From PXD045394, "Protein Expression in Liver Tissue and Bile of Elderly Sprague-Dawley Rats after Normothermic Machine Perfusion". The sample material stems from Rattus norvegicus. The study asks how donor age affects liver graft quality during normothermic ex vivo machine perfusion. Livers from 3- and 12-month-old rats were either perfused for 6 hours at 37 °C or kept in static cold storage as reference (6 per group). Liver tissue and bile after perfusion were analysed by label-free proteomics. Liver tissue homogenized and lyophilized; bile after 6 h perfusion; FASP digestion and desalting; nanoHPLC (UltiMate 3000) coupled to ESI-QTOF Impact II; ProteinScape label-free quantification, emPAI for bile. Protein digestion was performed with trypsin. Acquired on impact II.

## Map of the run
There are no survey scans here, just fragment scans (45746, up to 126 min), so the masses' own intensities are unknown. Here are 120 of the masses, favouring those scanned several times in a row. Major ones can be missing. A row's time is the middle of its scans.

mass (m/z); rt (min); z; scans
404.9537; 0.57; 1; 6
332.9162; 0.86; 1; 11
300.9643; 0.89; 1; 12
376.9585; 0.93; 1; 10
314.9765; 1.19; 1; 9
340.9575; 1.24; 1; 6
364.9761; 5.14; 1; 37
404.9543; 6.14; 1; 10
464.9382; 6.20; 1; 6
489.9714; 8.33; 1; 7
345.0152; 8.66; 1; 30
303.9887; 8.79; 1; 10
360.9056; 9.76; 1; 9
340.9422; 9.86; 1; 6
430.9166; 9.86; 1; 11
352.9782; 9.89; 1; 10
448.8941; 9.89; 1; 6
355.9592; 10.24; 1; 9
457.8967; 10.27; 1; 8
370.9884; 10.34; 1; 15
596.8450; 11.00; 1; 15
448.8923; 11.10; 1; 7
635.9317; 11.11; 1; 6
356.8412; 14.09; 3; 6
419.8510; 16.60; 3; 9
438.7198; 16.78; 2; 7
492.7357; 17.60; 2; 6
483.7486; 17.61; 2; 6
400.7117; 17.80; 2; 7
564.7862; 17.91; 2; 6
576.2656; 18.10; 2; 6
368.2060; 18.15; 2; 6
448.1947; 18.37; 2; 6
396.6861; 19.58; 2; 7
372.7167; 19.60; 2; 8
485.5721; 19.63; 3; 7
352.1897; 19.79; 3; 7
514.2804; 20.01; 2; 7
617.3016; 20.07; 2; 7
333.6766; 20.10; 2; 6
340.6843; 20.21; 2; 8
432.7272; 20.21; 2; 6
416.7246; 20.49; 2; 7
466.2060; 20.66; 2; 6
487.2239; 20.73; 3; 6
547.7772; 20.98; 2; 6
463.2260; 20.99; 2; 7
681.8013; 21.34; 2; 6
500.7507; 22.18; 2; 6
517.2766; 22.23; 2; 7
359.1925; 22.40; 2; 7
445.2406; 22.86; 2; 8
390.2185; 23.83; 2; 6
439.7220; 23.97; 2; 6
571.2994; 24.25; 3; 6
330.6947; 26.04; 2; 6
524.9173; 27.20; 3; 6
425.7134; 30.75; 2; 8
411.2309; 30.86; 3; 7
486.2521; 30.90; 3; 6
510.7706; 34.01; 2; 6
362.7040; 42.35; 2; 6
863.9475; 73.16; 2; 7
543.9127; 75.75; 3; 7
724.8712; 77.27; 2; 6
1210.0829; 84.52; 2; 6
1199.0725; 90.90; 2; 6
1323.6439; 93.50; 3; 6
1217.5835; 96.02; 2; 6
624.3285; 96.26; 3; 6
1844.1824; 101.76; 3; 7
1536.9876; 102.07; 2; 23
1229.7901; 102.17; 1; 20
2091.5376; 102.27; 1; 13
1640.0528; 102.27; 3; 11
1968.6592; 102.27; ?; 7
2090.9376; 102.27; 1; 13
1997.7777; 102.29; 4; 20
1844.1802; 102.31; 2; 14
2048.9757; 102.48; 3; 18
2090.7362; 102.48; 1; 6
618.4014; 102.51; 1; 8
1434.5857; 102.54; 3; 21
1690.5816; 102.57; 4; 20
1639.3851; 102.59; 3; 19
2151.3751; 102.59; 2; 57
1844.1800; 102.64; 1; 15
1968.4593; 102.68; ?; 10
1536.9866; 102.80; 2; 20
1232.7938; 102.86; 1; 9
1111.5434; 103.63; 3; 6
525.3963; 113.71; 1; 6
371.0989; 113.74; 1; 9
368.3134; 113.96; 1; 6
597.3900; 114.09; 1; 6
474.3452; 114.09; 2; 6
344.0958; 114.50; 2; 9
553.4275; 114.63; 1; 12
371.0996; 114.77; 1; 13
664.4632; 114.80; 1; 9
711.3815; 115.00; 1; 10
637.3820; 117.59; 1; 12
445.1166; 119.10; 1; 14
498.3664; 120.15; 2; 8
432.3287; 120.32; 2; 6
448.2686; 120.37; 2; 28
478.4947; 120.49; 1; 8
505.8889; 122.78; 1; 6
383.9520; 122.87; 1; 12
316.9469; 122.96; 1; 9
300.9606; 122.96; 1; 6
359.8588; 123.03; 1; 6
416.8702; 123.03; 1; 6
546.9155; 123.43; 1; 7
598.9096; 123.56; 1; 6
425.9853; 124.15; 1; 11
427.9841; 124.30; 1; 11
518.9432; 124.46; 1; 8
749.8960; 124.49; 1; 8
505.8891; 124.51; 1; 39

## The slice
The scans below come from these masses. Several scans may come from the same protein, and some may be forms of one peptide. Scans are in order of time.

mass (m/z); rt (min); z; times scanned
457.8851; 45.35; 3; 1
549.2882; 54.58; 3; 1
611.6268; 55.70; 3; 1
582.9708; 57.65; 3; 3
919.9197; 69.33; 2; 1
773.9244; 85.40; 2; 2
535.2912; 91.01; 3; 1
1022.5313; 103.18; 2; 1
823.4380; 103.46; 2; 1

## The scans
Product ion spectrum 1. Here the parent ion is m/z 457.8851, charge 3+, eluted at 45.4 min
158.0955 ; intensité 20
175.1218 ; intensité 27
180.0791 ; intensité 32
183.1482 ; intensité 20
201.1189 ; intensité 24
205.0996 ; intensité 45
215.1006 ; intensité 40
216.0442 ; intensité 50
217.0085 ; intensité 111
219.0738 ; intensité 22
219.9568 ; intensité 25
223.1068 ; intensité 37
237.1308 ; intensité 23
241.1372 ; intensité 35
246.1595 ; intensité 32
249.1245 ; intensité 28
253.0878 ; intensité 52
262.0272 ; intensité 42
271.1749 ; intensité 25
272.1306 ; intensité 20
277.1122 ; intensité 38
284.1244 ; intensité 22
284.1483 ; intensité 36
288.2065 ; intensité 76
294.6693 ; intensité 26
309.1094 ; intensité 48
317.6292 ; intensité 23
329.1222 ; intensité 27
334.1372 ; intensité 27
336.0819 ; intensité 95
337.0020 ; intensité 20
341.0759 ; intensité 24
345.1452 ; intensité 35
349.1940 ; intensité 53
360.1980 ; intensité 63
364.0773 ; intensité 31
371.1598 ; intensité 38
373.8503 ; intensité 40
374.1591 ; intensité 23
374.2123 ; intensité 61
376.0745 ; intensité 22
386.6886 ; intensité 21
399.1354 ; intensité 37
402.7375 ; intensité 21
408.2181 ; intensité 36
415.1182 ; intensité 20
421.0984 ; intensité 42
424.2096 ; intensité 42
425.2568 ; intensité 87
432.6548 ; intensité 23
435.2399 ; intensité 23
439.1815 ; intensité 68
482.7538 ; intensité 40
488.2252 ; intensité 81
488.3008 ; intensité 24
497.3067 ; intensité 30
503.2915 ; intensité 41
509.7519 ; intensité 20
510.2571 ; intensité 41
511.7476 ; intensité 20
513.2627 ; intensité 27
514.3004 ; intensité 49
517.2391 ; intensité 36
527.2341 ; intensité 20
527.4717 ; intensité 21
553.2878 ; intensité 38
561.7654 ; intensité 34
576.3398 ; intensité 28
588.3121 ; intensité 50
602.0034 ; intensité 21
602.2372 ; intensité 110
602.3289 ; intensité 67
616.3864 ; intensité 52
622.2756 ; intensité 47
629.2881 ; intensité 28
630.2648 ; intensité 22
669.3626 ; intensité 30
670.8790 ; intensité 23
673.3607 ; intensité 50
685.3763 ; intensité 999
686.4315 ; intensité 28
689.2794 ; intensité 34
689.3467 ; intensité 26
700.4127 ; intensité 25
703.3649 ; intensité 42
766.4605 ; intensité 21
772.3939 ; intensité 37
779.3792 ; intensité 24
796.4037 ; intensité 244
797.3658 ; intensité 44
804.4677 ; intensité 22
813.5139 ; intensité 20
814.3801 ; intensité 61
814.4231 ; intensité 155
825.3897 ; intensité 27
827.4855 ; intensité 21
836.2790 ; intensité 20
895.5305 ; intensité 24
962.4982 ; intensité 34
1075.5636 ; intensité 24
Peak annotations:
m/z 175.12: y1+ +R
m/z 246.16: y2+ +A
m/z 374.21: y3+ +Q
m/z 602.33: y5+ +DL
m/z 673.36: y6+ +A
m/z 602.24: b4+
m/z 158.10: y1-NH3+
Best candidate: DHWYPADLQAR [low]
From: Glutathione S-transferase theta-2 (Gstt2, P30713), if the peptide is right

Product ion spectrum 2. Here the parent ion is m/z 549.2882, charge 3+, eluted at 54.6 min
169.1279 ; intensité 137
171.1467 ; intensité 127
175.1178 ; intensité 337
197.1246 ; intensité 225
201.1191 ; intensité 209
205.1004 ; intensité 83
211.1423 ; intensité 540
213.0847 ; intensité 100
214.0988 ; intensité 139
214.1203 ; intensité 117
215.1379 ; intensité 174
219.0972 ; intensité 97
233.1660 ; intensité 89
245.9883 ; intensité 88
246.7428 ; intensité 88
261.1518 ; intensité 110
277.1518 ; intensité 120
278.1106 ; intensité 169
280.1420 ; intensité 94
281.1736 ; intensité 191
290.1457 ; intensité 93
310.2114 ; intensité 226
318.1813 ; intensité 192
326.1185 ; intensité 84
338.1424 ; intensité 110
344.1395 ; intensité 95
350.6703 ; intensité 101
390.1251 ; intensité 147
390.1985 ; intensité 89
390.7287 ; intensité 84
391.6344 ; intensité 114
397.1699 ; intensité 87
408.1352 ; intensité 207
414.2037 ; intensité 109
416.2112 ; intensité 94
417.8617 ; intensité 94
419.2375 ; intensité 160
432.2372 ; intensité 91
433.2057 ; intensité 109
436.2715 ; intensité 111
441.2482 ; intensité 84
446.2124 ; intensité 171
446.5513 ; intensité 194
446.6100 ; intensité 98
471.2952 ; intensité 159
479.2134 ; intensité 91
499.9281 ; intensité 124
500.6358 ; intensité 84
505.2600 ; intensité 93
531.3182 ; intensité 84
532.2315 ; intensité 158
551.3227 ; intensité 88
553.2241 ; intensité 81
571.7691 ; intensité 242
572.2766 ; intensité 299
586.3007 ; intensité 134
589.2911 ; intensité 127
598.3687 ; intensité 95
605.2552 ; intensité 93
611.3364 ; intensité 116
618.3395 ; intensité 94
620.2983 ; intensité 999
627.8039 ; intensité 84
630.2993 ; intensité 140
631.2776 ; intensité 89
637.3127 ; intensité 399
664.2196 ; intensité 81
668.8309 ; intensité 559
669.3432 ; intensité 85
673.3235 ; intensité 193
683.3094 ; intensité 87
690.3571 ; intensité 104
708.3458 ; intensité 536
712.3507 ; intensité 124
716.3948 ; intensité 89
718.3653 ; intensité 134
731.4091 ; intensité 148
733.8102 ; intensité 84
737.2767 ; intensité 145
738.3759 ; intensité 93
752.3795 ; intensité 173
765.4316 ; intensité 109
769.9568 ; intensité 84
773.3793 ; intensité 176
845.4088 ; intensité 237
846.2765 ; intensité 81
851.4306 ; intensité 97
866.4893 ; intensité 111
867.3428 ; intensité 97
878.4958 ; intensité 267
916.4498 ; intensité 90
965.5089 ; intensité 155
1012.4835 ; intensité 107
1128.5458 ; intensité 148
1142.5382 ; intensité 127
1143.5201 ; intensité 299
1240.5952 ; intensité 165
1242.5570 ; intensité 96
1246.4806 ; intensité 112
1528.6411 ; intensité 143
Peak annotations:
m/z 175.12: y1+ +R
m/z 419.24: y3+ +ML
m/z 637.31: y5+ +SM
m/z 708.35: y6+ +A
m/z 845.41: y7+ +H
m/z 916.45: y8+ +A
m/z 1142.54: y10+ +PE
m/z 571.77: y10++
m/z 620.30: y11++ +P
m/z 668.83: y12++ +P
m/z 718.37: y13++ +V
m/z 211.14: b2+ +LP
m/z 310.21: b3+ +V
m/z 414.20: y7-H2O++
m/z 338.14: internal EAH
Best candidate: LPVPPPEAHASMMLR [very high]
From: Glutathione S-transferase theta-2 (Gstt2, P30713)

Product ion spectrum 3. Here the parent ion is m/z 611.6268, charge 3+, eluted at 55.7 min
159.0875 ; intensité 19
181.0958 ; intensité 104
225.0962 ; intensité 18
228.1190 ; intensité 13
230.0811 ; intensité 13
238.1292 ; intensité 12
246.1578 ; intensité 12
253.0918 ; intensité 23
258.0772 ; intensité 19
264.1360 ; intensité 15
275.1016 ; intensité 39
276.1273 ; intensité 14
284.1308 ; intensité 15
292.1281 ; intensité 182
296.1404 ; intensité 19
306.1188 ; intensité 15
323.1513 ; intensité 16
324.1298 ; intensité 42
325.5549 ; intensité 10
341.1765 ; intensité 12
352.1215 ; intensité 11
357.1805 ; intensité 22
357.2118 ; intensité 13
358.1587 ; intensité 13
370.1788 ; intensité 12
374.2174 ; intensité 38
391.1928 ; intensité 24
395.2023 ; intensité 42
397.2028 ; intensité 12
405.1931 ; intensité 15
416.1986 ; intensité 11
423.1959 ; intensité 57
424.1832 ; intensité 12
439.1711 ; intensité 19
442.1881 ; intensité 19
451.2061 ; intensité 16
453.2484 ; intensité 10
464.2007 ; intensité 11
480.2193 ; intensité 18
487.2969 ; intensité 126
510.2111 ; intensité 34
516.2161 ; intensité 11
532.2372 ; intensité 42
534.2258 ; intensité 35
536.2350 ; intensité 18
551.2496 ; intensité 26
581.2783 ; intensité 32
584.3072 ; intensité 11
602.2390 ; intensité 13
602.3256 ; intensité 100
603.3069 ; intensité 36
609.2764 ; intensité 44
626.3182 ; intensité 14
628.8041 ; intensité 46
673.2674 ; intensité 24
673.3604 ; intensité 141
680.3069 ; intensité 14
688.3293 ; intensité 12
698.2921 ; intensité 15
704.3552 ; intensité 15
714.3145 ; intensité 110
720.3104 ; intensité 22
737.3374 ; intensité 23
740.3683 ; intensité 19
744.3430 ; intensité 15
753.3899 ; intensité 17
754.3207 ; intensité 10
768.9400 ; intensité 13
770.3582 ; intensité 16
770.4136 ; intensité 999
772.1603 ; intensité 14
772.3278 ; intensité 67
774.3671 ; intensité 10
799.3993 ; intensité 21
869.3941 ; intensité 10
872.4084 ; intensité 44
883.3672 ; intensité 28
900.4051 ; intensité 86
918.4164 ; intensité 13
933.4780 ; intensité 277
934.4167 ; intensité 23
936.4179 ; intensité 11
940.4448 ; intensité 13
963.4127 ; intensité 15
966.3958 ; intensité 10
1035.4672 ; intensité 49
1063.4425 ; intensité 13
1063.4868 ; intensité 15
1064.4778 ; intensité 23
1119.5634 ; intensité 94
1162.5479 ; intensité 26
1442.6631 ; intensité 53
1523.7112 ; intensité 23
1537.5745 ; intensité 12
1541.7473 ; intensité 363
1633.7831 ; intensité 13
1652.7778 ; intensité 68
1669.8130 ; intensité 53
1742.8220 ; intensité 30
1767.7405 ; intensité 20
Peak annotations:
m/z 246.16: y2+ +AR
m/z 374.22: y3+ +Q
m/z 487.30: y4+ +L
m/z 602.33: y5+ +D
m/z 673.36: y6+ +A
m/z 770.41: y7+ +P
m/z 933.48: y8+ +Y
m/z 1119.56: y9+ +W
m/z 628.80: y10++ +H
m/z 1442.66: y12+ +AD
m/z 1541.75: y13+ +V
m/z 1669.81: y14+ +Q
m/z 292.13: b2+ +YQ
m/z 391.19: b3+ +V
m/z 714.31: b6+ +ADH
m/z 900.41: b7+ +W
m/z 1063.44: b8+ +Y
m/z 532.24: b8++
m/z 584.31: y5-H2O+
m/z 753.39: y7-NH3+
m/z 1523.71: y13-H2O+
m/z 1652.78: y14-NH3+
m/z 275.10: b2-NH3+
m/z 883.37: b7-NH3+
m/z 442.19: b7-NH3++
m/z 264.14: a2+
m/z 872.41: a7+
m/z 1035.47: a8+
m/z 225.10: internal DH-CO
m/z 253.09: internal DH
m/z 324.13: internal ADH
m/z 423.20: internal VADH
m/z 439.17: internal DHW
m/z 510.21: internal ADHW
m/z 602.24: internal DHWY
Best candidate: YQVADHWYPADLQAR [very high]
From: Glutathione S-transferase theta-2 (Gstt2, P30713)

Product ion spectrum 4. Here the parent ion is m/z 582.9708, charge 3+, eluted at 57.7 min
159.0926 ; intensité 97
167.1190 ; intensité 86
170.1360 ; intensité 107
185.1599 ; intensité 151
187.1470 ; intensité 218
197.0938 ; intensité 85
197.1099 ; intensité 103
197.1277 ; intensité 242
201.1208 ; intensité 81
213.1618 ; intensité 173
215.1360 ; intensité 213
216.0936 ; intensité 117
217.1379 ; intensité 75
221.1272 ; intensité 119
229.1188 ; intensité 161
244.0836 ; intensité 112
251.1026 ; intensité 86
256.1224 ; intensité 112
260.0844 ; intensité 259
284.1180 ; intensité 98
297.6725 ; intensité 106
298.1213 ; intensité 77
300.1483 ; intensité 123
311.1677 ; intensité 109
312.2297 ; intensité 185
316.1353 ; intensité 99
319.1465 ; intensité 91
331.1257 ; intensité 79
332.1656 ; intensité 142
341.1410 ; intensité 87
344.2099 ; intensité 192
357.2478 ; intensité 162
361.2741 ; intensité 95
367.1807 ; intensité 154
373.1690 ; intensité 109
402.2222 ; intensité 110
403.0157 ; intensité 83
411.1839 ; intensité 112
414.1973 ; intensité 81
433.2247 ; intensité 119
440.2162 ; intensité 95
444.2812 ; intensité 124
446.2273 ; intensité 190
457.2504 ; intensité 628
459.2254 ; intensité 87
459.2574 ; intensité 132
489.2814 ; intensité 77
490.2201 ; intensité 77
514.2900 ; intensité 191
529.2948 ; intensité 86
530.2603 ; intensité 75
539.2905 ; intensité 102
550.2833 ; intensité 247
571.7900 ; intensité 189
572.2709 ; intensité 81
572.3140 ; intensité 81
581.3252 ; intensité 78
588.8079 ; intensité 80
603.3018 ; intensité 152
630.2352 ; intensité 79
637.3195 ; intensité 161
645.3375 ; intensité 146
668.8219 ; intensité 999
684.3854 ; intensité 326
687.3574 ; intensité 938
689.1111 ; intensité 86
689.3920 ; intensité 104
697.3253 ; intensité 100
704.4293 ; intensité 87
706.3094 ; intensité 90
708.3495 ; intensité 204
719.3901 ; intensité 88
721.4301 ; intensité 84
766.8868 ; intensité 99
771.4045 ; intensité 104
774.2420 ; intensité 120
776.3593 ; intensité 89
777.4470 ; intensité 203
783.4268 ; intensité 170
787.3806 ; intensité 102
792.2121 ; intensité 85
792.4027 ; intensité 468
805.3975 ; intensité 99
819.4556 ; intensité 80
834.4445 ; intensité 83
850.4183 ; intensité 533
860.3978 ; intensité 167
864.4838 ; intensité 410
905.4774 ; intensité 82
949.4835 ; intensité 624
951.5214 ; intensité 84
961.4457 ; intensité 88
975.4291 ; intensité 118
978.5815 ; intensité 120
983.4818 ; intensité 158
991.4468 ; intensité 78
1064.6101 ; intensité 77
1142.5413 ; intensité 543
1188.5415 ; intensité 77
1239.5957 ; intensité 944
Relative to scan 2, this peptide measures about 101.05 Da heavier. Recurring here: that scan's y5+, y6+, y10+ and y12++.
Peak annotations:
m/z 550.28: y4+
m/z 637.32: y5+ +S
m/z 708.35: y6+ +A
m/z 1142.54: y10+
m/z 1239.60: y11+ +P
m/z 668.82: y12++ +P
m/z 766.89: y14++ +PV
m/z 215.14: b2+ +TL
m/z 414.20: y7-H2O++
m/z 197.13: b2-H2O+
m/z 187.15: a2+
Best candidate: TLPVPPPEAHASMMLR [high]
From: Glutathione S-transferase theta-2 (Gstt2, P30713)

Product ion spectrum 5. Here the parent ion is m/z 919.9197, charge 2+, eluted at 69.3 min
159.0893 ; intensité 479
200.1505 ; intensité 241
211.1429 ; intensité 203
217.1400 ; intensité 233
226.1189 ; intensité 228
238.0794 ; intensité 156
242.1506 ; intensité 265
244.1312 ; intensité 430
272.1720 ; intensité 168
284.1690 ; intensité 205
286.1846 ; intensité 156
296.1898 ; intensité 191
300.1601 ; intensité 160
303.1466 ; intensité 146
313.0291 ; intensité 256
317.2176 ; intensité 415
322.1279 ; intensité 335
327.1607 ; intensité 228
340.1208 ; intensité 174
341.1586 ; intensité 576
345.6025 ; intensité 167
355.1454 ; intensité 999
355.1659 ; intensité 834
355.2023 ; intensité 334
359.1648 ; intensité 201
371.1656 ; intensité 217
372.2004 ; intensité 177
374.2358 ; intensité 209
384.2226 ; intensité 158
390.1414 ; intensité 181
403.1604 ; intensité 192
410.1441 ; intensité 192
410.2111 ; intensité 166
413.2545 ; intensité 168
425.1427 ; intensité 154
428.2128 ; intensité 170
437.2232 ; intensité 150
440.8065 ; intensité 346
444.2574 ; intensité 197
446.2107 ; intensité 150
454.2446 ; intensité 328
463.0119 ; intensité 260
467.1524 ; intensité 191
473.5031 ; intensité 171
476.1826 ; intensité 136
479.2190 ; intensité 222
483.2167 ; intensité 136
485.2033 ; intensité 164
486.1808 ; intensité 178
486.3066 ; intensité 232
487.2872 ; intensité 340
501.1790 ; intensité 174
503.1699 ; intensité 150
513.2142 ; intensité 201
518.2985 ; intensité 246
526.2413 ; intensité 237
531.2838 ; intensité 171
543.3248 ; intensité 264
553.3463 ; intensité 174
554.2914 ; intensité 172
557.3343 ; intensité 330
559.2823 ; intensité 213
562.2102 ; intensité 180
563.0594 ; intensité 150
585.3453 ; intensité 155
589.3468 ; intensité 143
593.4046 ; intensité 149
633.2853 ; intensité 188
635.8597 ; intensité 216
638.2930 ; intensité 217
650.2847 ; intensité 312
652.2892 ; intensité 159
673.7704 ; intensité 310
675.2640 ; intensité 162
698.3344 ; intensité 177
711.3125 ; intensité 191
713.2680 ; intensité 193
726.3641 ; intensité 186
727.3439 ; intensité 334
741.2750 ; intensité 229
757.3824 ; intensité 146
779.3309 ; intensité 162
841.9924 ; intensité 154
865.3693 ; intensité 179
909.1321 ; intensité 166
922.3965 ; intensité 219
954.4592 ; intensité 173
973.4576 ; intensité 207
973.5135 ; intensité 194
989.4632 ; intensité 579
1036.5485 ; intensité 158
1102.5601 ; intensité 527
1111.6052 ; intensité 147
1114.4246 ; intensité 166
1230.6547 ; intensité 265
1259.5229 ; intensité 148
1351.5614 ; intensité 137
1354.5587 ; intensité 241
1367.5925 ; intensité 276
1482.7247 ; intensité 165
Peak annotations:
m/z 650.28: y6+
m/z 865.37: y8+ +SQ
m/z 922.40: y9+ +G
m/z 1367.59: y13+
m/z 359.16: b3+ +ATW
m/z 585.35: b5+ +LL
m/z 446.21: y4-H2O+
m/z 341.16: b3-H2O+
m/z 454.24: b4-H2O+
m/z 159.09: immonium W
Best candidate: ATWLLSMNGSQDADAMK [high]
From: 60 kDa lysophospholipase (Aspg, O88202)

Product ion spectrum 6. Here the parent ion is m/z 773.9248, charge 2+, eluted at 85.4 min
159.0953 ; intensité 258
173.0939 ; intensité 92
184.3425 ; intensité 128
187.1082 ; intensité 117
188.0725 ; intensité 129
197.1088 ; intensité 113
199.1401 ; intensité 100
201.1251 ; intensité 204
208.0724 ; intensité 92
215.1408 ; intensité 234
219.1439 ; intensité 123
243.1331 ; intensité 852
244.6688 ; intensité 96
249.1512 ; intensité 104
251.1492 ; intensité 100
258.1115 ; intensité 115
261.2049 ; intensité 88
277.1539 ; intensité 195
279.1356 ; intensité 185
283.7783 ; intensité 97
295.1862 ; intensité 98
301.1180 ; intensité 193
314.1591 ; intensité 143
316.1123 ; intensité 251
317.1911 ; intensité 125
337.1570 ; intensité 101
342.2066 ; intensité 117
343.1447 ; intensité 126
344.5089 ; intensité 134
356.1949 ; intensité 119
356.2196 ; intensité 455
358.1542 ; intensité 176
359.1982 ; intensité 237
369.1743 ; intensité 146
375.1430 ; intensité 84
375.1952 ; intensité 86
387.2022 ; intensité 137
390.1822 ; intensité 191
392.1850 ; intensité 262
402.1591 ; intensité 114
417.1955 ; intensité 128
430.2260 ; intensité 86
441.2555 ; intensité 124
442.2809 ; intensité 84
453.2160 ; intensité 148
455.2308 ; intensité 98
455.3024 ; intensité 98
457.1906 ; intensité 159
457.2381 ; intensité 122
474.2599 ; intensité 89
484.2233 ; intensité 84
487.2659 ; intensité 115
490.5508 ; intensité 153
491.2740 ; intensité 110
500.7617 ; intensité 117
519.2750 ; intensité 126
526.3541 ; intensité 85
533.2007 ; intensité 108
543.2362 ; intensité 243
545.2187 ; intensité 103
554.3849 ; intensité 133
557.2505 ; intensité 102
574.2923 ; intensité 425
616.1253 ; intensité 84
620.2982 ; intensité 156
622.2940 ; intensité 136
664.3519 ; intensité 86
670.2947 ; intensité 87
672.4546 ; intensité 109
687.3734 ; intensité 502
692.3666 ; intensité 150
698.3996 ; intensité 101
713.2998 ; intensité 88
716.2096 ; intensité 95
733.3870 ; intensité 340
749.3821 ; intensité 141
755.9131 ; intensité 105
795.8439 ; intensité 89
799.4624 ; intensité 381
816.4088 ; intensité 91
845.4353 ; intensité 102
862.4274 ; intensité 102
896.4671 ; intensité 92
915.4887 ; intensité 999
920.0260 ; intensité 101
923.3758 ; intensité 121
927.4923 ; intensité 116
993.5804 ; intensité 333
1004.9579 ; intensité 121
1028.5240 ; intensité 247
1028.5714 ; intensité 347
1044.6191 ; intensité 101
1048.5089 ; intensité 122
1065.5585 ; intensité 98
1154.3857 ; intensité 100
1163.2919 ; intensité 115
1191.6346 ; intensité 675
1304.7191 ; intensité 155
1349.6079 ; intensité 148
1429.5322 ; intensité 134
Peak annotations:
m/z 359.20: y3+ +PSR
m/z 487.27: y4+ +Q
m/z 574.29: y5+ +S
m/z 687.37: y6+ +L
m/z 915.49: y8+ +DL
m/z 1028.57: y9+ +L
m/z 1191.63: y10+ +Y
m/z 1304.72: y11+ +L
m/z 243.13: b2+ +LE
m/z 356.22: b3+ +L
m/z 519.28: b4+ +Y
m/z 215.14: a2+
Best candidate: LELYLDLLSQPSR [very high]
From: Glutathione S-transferase theta-2 (Gstt2, P30713)

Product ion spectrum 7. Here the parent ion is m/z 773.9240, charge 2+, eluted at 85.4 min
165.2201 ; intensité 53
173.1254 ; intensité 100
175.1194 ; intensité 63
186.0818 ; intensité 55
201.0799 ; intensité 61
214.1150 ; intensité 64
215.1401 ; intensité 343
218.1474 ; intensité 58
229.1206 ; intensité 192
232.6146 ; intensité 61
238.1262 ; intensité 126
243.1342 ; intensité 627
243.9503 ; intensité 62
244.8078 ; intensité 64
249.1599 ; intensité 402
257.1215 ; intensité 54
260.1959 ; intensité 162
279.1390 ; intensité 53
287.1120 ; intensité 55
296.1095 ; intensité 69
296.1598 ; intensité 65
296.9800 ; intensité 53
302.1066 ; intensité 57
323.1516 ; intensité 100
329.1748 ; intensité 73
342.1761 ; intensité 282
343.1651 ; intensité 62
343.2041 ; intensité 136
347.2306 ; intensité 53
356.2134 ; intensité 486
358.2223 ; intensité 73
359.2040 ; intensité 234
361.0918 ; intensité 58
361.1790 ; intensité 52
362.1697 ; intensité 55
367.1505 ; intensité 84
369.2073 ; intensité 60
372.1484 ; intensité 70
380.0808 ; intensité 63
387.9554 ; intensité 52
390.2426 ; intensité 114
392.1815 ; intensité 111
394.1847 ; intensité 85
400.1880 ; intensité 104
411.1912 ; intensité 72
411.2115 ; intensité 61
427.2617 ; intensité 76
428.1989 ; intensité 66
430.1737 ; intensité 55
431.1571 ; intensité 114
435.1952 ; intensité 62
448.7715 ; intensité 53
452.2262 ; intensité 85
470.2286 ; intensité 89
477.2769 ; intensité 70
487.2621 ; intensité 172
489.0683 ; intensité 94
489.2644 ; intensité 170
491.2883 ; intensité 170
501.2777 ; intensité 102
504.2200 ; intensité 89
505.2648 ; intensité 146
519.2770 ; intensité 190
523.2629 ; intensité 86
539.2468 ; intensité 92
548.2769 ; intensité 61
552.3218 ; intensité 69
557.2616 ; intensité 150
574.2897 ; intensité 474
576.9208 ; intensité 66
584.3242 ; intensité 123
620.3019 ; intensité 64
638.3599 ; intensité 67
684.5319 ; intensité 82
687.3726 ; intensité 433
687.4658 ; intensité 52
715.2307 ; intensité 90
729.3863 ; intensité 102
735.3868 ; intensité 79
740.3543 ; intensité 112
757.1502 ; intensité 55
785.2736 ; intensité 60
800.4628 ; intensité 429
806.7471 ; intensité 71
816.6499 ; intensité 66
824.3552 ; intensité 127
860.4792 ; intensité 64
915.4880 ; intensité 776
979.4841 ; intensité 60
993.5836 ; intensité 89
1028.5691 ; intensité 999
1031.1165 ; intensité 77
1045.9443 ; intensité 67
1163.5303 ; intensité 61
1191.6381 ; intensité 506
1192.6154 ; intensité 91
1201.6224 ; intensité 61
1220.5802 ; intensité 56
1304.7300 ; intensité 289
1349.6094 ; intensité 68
The same precursor as scan 6 and at about the same time. The peaks in common include scan 6's y3+, y4+, y5+, y6+, y8+, y9+, y10+ and y11+.
Peak annotations:
m/z 175.12: y1+ +R
m/z 359.20: y3+ +PS
m/z 487.26: y4+ +Q
m/z 574.29: y5+ +S
m/z 687.37: y6+ +L
m/z 800.46: y7+ +L
m/z 915.49: y8+ +D
m/z 1028.57: y9+ +L
m/z 1191.64: y10+ +Y
m/z 1304.73: y11+ +L
m/z 243.13: b2+ +LE
m/z 356.21: b3+ +L
m/z 519.28: b4+ +Y
m/z 860.48: b7+ +LDL
m/z 342.18: y3-NH3+
m/z 470.23: y4-NH3+
m/z 557.26: y5-NH3+
m/z 501.28: b4-H2O+
m/z 729.39: b6-H2O+
m/z 215.14: a2+
m/z 491.29: a4+
m/z 229.12: internal LD
m/z 392.18: internal YLD
m/z 505.26: internal LYLD
Best candidate: LELYLDLLSQPSR [very high]
From: Glutathione S-transferase theta-2 (Gstt2, P30713)

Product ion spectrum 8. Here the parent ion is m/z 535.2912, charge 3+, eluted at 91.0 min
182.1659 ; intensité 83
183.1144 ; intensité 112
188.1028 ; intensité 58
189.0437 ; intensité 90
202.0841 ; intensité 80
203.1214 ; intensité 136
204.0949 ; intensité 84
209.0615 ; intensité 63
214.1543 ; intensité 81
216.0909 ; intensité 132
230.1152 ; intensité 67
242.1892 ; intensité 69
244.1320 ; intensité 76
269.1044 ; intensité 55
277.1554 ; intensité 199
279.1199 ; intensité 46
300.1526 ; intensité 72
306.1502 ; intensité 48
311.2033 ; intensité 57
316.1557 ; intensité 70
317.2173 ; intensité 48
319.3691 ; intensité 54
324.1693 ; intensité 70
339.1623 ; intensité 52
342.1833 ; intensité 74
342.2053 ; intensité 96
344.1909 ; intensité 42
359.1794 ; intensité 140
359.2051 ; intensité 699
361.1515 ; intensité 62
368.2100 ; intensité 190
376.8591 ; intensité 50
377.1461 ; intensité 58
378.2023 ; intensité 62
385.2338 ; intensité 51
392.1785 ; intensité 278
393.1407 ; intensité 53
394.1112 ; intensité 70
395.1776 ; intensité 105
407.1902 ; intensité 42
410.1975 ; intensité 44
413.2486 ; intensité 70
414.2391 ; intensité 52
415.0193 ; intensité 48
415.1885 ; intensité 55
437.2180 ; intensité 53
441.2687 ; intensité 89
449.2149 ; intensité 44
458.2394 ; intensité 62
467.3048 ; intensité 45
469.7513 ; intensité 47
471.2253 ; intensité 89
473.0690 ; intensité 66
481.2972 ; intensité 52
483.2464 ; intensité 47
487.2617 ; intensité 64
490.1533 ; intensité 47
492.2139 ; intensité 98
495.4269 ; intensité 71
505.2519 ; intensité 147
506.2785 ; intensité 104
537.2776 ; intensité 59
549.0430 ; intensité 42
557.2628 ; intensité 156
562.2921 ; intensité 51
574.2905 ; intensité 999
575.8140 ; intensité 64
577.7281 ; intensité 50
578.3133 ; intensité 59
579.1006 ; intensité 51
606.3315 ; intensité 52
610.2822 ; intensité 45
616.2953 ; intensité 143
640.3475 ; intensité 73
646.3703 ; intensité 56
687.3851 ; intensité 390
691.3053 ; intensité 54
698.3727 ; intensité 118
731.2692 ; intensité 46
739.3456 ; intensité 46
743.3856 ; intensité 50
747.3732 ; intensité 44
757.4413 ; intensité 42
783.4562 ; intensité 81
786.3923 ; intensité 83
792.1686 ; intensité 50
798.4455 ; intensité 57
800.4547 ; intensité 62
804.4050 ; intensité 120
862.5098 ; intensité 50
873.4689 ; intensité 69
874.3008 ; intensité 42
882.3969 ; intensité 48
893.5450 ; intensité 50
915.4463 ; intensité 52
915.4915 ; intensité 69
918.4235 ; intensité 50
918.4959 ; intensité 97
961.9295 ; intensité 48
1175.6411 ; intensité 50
Relative to scan 6, the neutral mass is about 57.02 Da heavier. Shared peaks include scan 6's y3+, y4+, y5+, y6+ and y8+. Moved by the same mass: scan 6's b2+ to 300.15 (b3+ here).
Peak annotations:
m/z 359.21: y3+ +PSR
m/z 487.26: y4+ +Q
m/z 244.13: y4++
m/z 574.29: y5+ +S
m/z 687.39: y6+ +L
m/z 344.19: y6++
m/z 800.45: y7+ +L
m/z 915.49: y8+ +D
m/z 458.24: y8++
m/z 300.15: b3+ +GLE
m/z 804.41: b7+
m/z 342.18: y3-NH3+
m/z 557.26: y5-NH3+
m/z 506.28: y9-NH3++
m/z 786.39: b7-H2O+
m/z 392.18: internal YLD
Best candidate: GLELYLDLLSQPSR [very high]
From: Glutathione S-transferase theta-2 (Gstt2, P30713)

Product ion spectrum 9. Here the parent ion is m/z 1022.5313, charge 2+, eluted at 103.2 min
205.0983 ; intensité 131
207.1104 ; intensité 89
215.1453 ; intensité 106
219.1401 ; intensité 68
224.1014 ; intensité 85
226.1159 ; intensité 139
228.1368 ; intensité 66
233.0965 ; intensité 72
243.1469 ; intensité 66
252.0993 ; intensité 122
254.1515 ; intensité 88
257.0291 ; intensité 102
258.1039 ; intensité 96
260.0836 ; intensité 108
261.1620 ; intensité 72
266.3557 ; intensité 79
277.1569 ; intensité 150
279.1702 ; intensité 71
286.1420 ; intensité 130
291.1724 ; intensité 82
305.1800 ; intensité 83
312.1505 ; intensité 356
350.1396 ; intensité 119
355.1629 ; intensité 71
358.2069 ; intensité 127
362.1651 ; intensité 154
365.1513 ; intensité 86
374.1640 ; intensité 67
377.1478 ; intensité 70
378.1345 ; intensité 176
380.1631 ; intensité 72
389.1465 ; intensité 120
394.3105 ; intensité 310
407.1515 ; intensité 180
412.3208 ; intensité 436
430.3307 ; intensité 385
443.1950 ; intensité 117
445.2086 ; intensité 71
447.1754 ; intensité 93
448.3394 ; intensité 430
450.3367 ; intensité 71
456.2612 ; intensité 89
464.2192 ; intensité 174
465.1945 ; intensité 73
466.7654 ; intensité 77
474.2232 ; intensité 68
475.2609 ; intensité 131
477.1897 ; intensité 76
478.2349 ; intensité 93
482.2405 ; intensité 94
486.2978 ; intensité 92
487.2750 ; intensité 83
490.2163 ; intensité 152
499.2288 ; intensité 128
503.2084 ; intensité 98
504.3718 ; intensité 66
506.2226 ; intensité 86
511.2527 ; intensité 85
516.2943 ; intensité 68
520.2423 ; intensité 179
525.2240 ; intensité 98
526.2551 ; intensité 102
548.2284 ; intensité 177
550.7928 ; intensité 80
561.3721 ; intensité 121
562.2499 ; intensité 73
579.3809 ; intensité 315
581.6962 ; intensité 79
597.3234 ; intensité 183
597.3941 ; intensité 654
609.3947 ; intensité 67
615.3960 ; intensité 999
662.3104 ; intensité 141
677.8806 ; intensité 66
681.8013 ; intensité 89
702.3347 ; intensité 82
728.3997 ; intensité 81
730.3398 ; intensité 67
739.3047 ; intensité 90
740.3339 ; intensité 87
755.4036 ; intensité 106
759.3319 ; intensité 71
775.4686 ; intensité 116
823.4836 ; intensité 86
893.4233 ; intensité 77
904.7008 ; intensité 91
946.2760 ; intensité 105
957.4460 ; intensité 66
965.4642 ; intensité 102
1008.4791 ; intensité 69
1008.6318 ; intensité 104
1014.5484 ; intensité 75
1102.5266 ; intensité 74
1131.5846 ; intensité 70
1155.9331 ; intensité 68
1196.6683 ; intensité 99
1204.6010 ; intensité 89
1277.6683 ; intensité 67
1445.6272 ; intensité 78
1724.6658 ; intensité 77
Peak annotations:
m/z 597.32: y5+
m/z 823.48: y7+ +LI
m/z 260.08: b3+ +DGS
m/z 407.15: b4+ +F
m/z 506.22: b5+ +V
m/z 389.15: b4-H2O+
m/z 702.33: b7-H2O+
Best candidate: DGSFVLTESTAILIYLSSK [high]
From: Glutathione S-transferase theta-2 (Gstt2, P30713)

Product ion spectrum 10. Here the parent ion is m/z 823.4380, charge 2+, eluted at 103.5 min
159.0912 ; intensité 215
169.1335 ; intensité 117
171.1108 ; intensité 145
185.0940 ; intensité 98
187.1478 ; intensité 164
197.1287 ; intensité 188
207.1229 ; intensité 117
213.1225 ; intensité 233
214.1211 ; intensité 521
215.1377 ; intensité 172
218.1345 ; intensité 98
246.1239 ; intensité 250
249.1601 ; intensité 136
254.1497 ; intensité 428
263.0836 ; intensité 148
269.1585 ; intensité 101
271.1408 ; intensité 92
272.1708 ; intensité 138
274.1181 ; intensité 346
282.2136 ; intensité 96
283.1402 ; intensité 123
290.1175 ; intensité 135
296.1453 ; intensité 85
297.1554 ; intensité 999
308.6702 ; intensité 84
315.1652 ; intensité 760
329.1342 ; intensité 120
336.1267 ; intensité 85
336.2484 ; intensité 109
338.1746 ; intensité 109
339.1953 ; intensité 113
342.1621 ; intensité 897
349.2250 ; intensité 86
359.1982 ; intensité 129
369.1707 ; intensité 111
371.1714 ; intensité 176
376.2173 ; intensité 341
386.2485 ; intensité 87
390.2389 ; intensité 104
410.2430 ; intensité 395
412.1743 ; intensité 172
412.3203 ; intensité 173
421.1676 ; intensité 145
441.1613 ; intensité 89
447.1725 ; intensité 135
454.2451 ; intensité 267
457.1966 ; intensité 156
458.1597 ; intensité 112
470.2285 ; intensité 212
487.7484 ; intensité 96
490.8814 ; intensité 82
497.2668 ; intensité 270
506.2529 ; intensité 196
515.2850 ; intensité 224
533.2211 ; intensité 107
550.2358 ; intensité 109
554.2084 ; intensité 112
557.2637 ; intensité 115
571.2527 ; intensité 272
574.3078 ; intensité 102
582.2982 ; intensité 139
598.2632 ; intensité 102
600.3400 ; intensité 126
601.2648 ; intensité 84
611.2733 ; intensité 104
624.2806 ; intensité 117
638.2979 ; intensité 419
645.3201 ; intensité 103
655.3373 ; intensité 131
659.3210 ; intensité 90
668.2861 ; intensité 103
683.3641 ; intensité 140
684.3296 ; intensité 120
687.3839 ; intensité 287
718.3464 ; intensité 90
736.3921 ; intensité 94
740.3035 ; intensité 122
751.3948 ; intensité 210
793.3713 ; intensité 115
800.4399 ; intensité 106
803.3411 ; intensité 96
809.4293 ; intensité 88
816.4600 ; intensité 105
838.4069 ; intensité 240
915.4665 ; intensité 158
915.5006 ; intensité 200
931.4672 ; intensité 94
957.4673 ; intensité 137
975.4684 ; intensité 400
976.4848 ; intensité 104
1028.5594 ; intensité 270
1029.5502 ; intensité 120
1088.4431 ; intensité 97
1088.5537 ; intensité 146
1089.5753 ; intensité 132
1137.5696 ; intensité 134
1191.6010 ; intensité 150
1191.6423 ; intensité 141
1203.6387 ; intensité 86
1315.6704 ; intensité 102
Against scan 8, the neutral mass is about 42.01 Da heavier. The peaks in common include scan 8's y3+, y6+ and y8+. Shifted by that mass: that scan's b3+ to 342.16.
Peak annotations:
m/z 359.20: y3+ +PSR
m/z 687.38: y6+ +LSQ
m/z 915.50: y8+ +DL
m/z 1028.56: y9+ +L
m/z 1191.64: y10+ +Y
m/z 213.12: b2+ +[+42.0106]-GL
m/z 342.16: b3+ +E
m/z 470.23: y4-NH3+
m/z 557.26: y5-NH3+
Best candidate: [+42.0106]-GLELYLDLLSQPSR [high]
From: Glutathione S-transferase theta-2 (Gstt2, P30713)

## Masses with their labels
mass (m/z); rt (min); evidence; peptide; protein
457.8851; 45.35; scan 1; DHWYPADLQAR (uncertain); Gstt2, if the peptide is right
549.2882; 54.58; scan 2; LPVPPPEAHASMMLR; Gstt2
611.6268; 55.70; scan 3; YQVADHWYPADLQAR; Gstt2
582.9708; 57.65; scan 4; TLPVPPPEAHASMMLR; Gstt2
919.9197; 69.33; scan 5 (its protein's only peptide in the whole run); ATWLLSMNGSQDADAMK; Aspg (rests on one peptide)
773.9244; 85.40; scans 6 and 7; LELYLDLLSQPSR; Gstt2
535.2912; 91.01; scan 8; GLELYLDLLSQPSR; Gstt2
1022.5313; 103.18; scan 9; DGSFVLTESTAILIYLSSK; Gstt2
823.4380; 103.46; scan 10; [+42.0106]-GLELYLDLLSQPSR; Gstt2

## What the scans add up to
- Scans 2, 3, 4, 6, 7, 8, 9 and 10: 6 peptides of Glutathione S-transferase theta-2 (Gstt2, P30713). These scans cover residues 2-15, 59-92 and 224-239 of its 244 residues. Scan 1 may belong here too.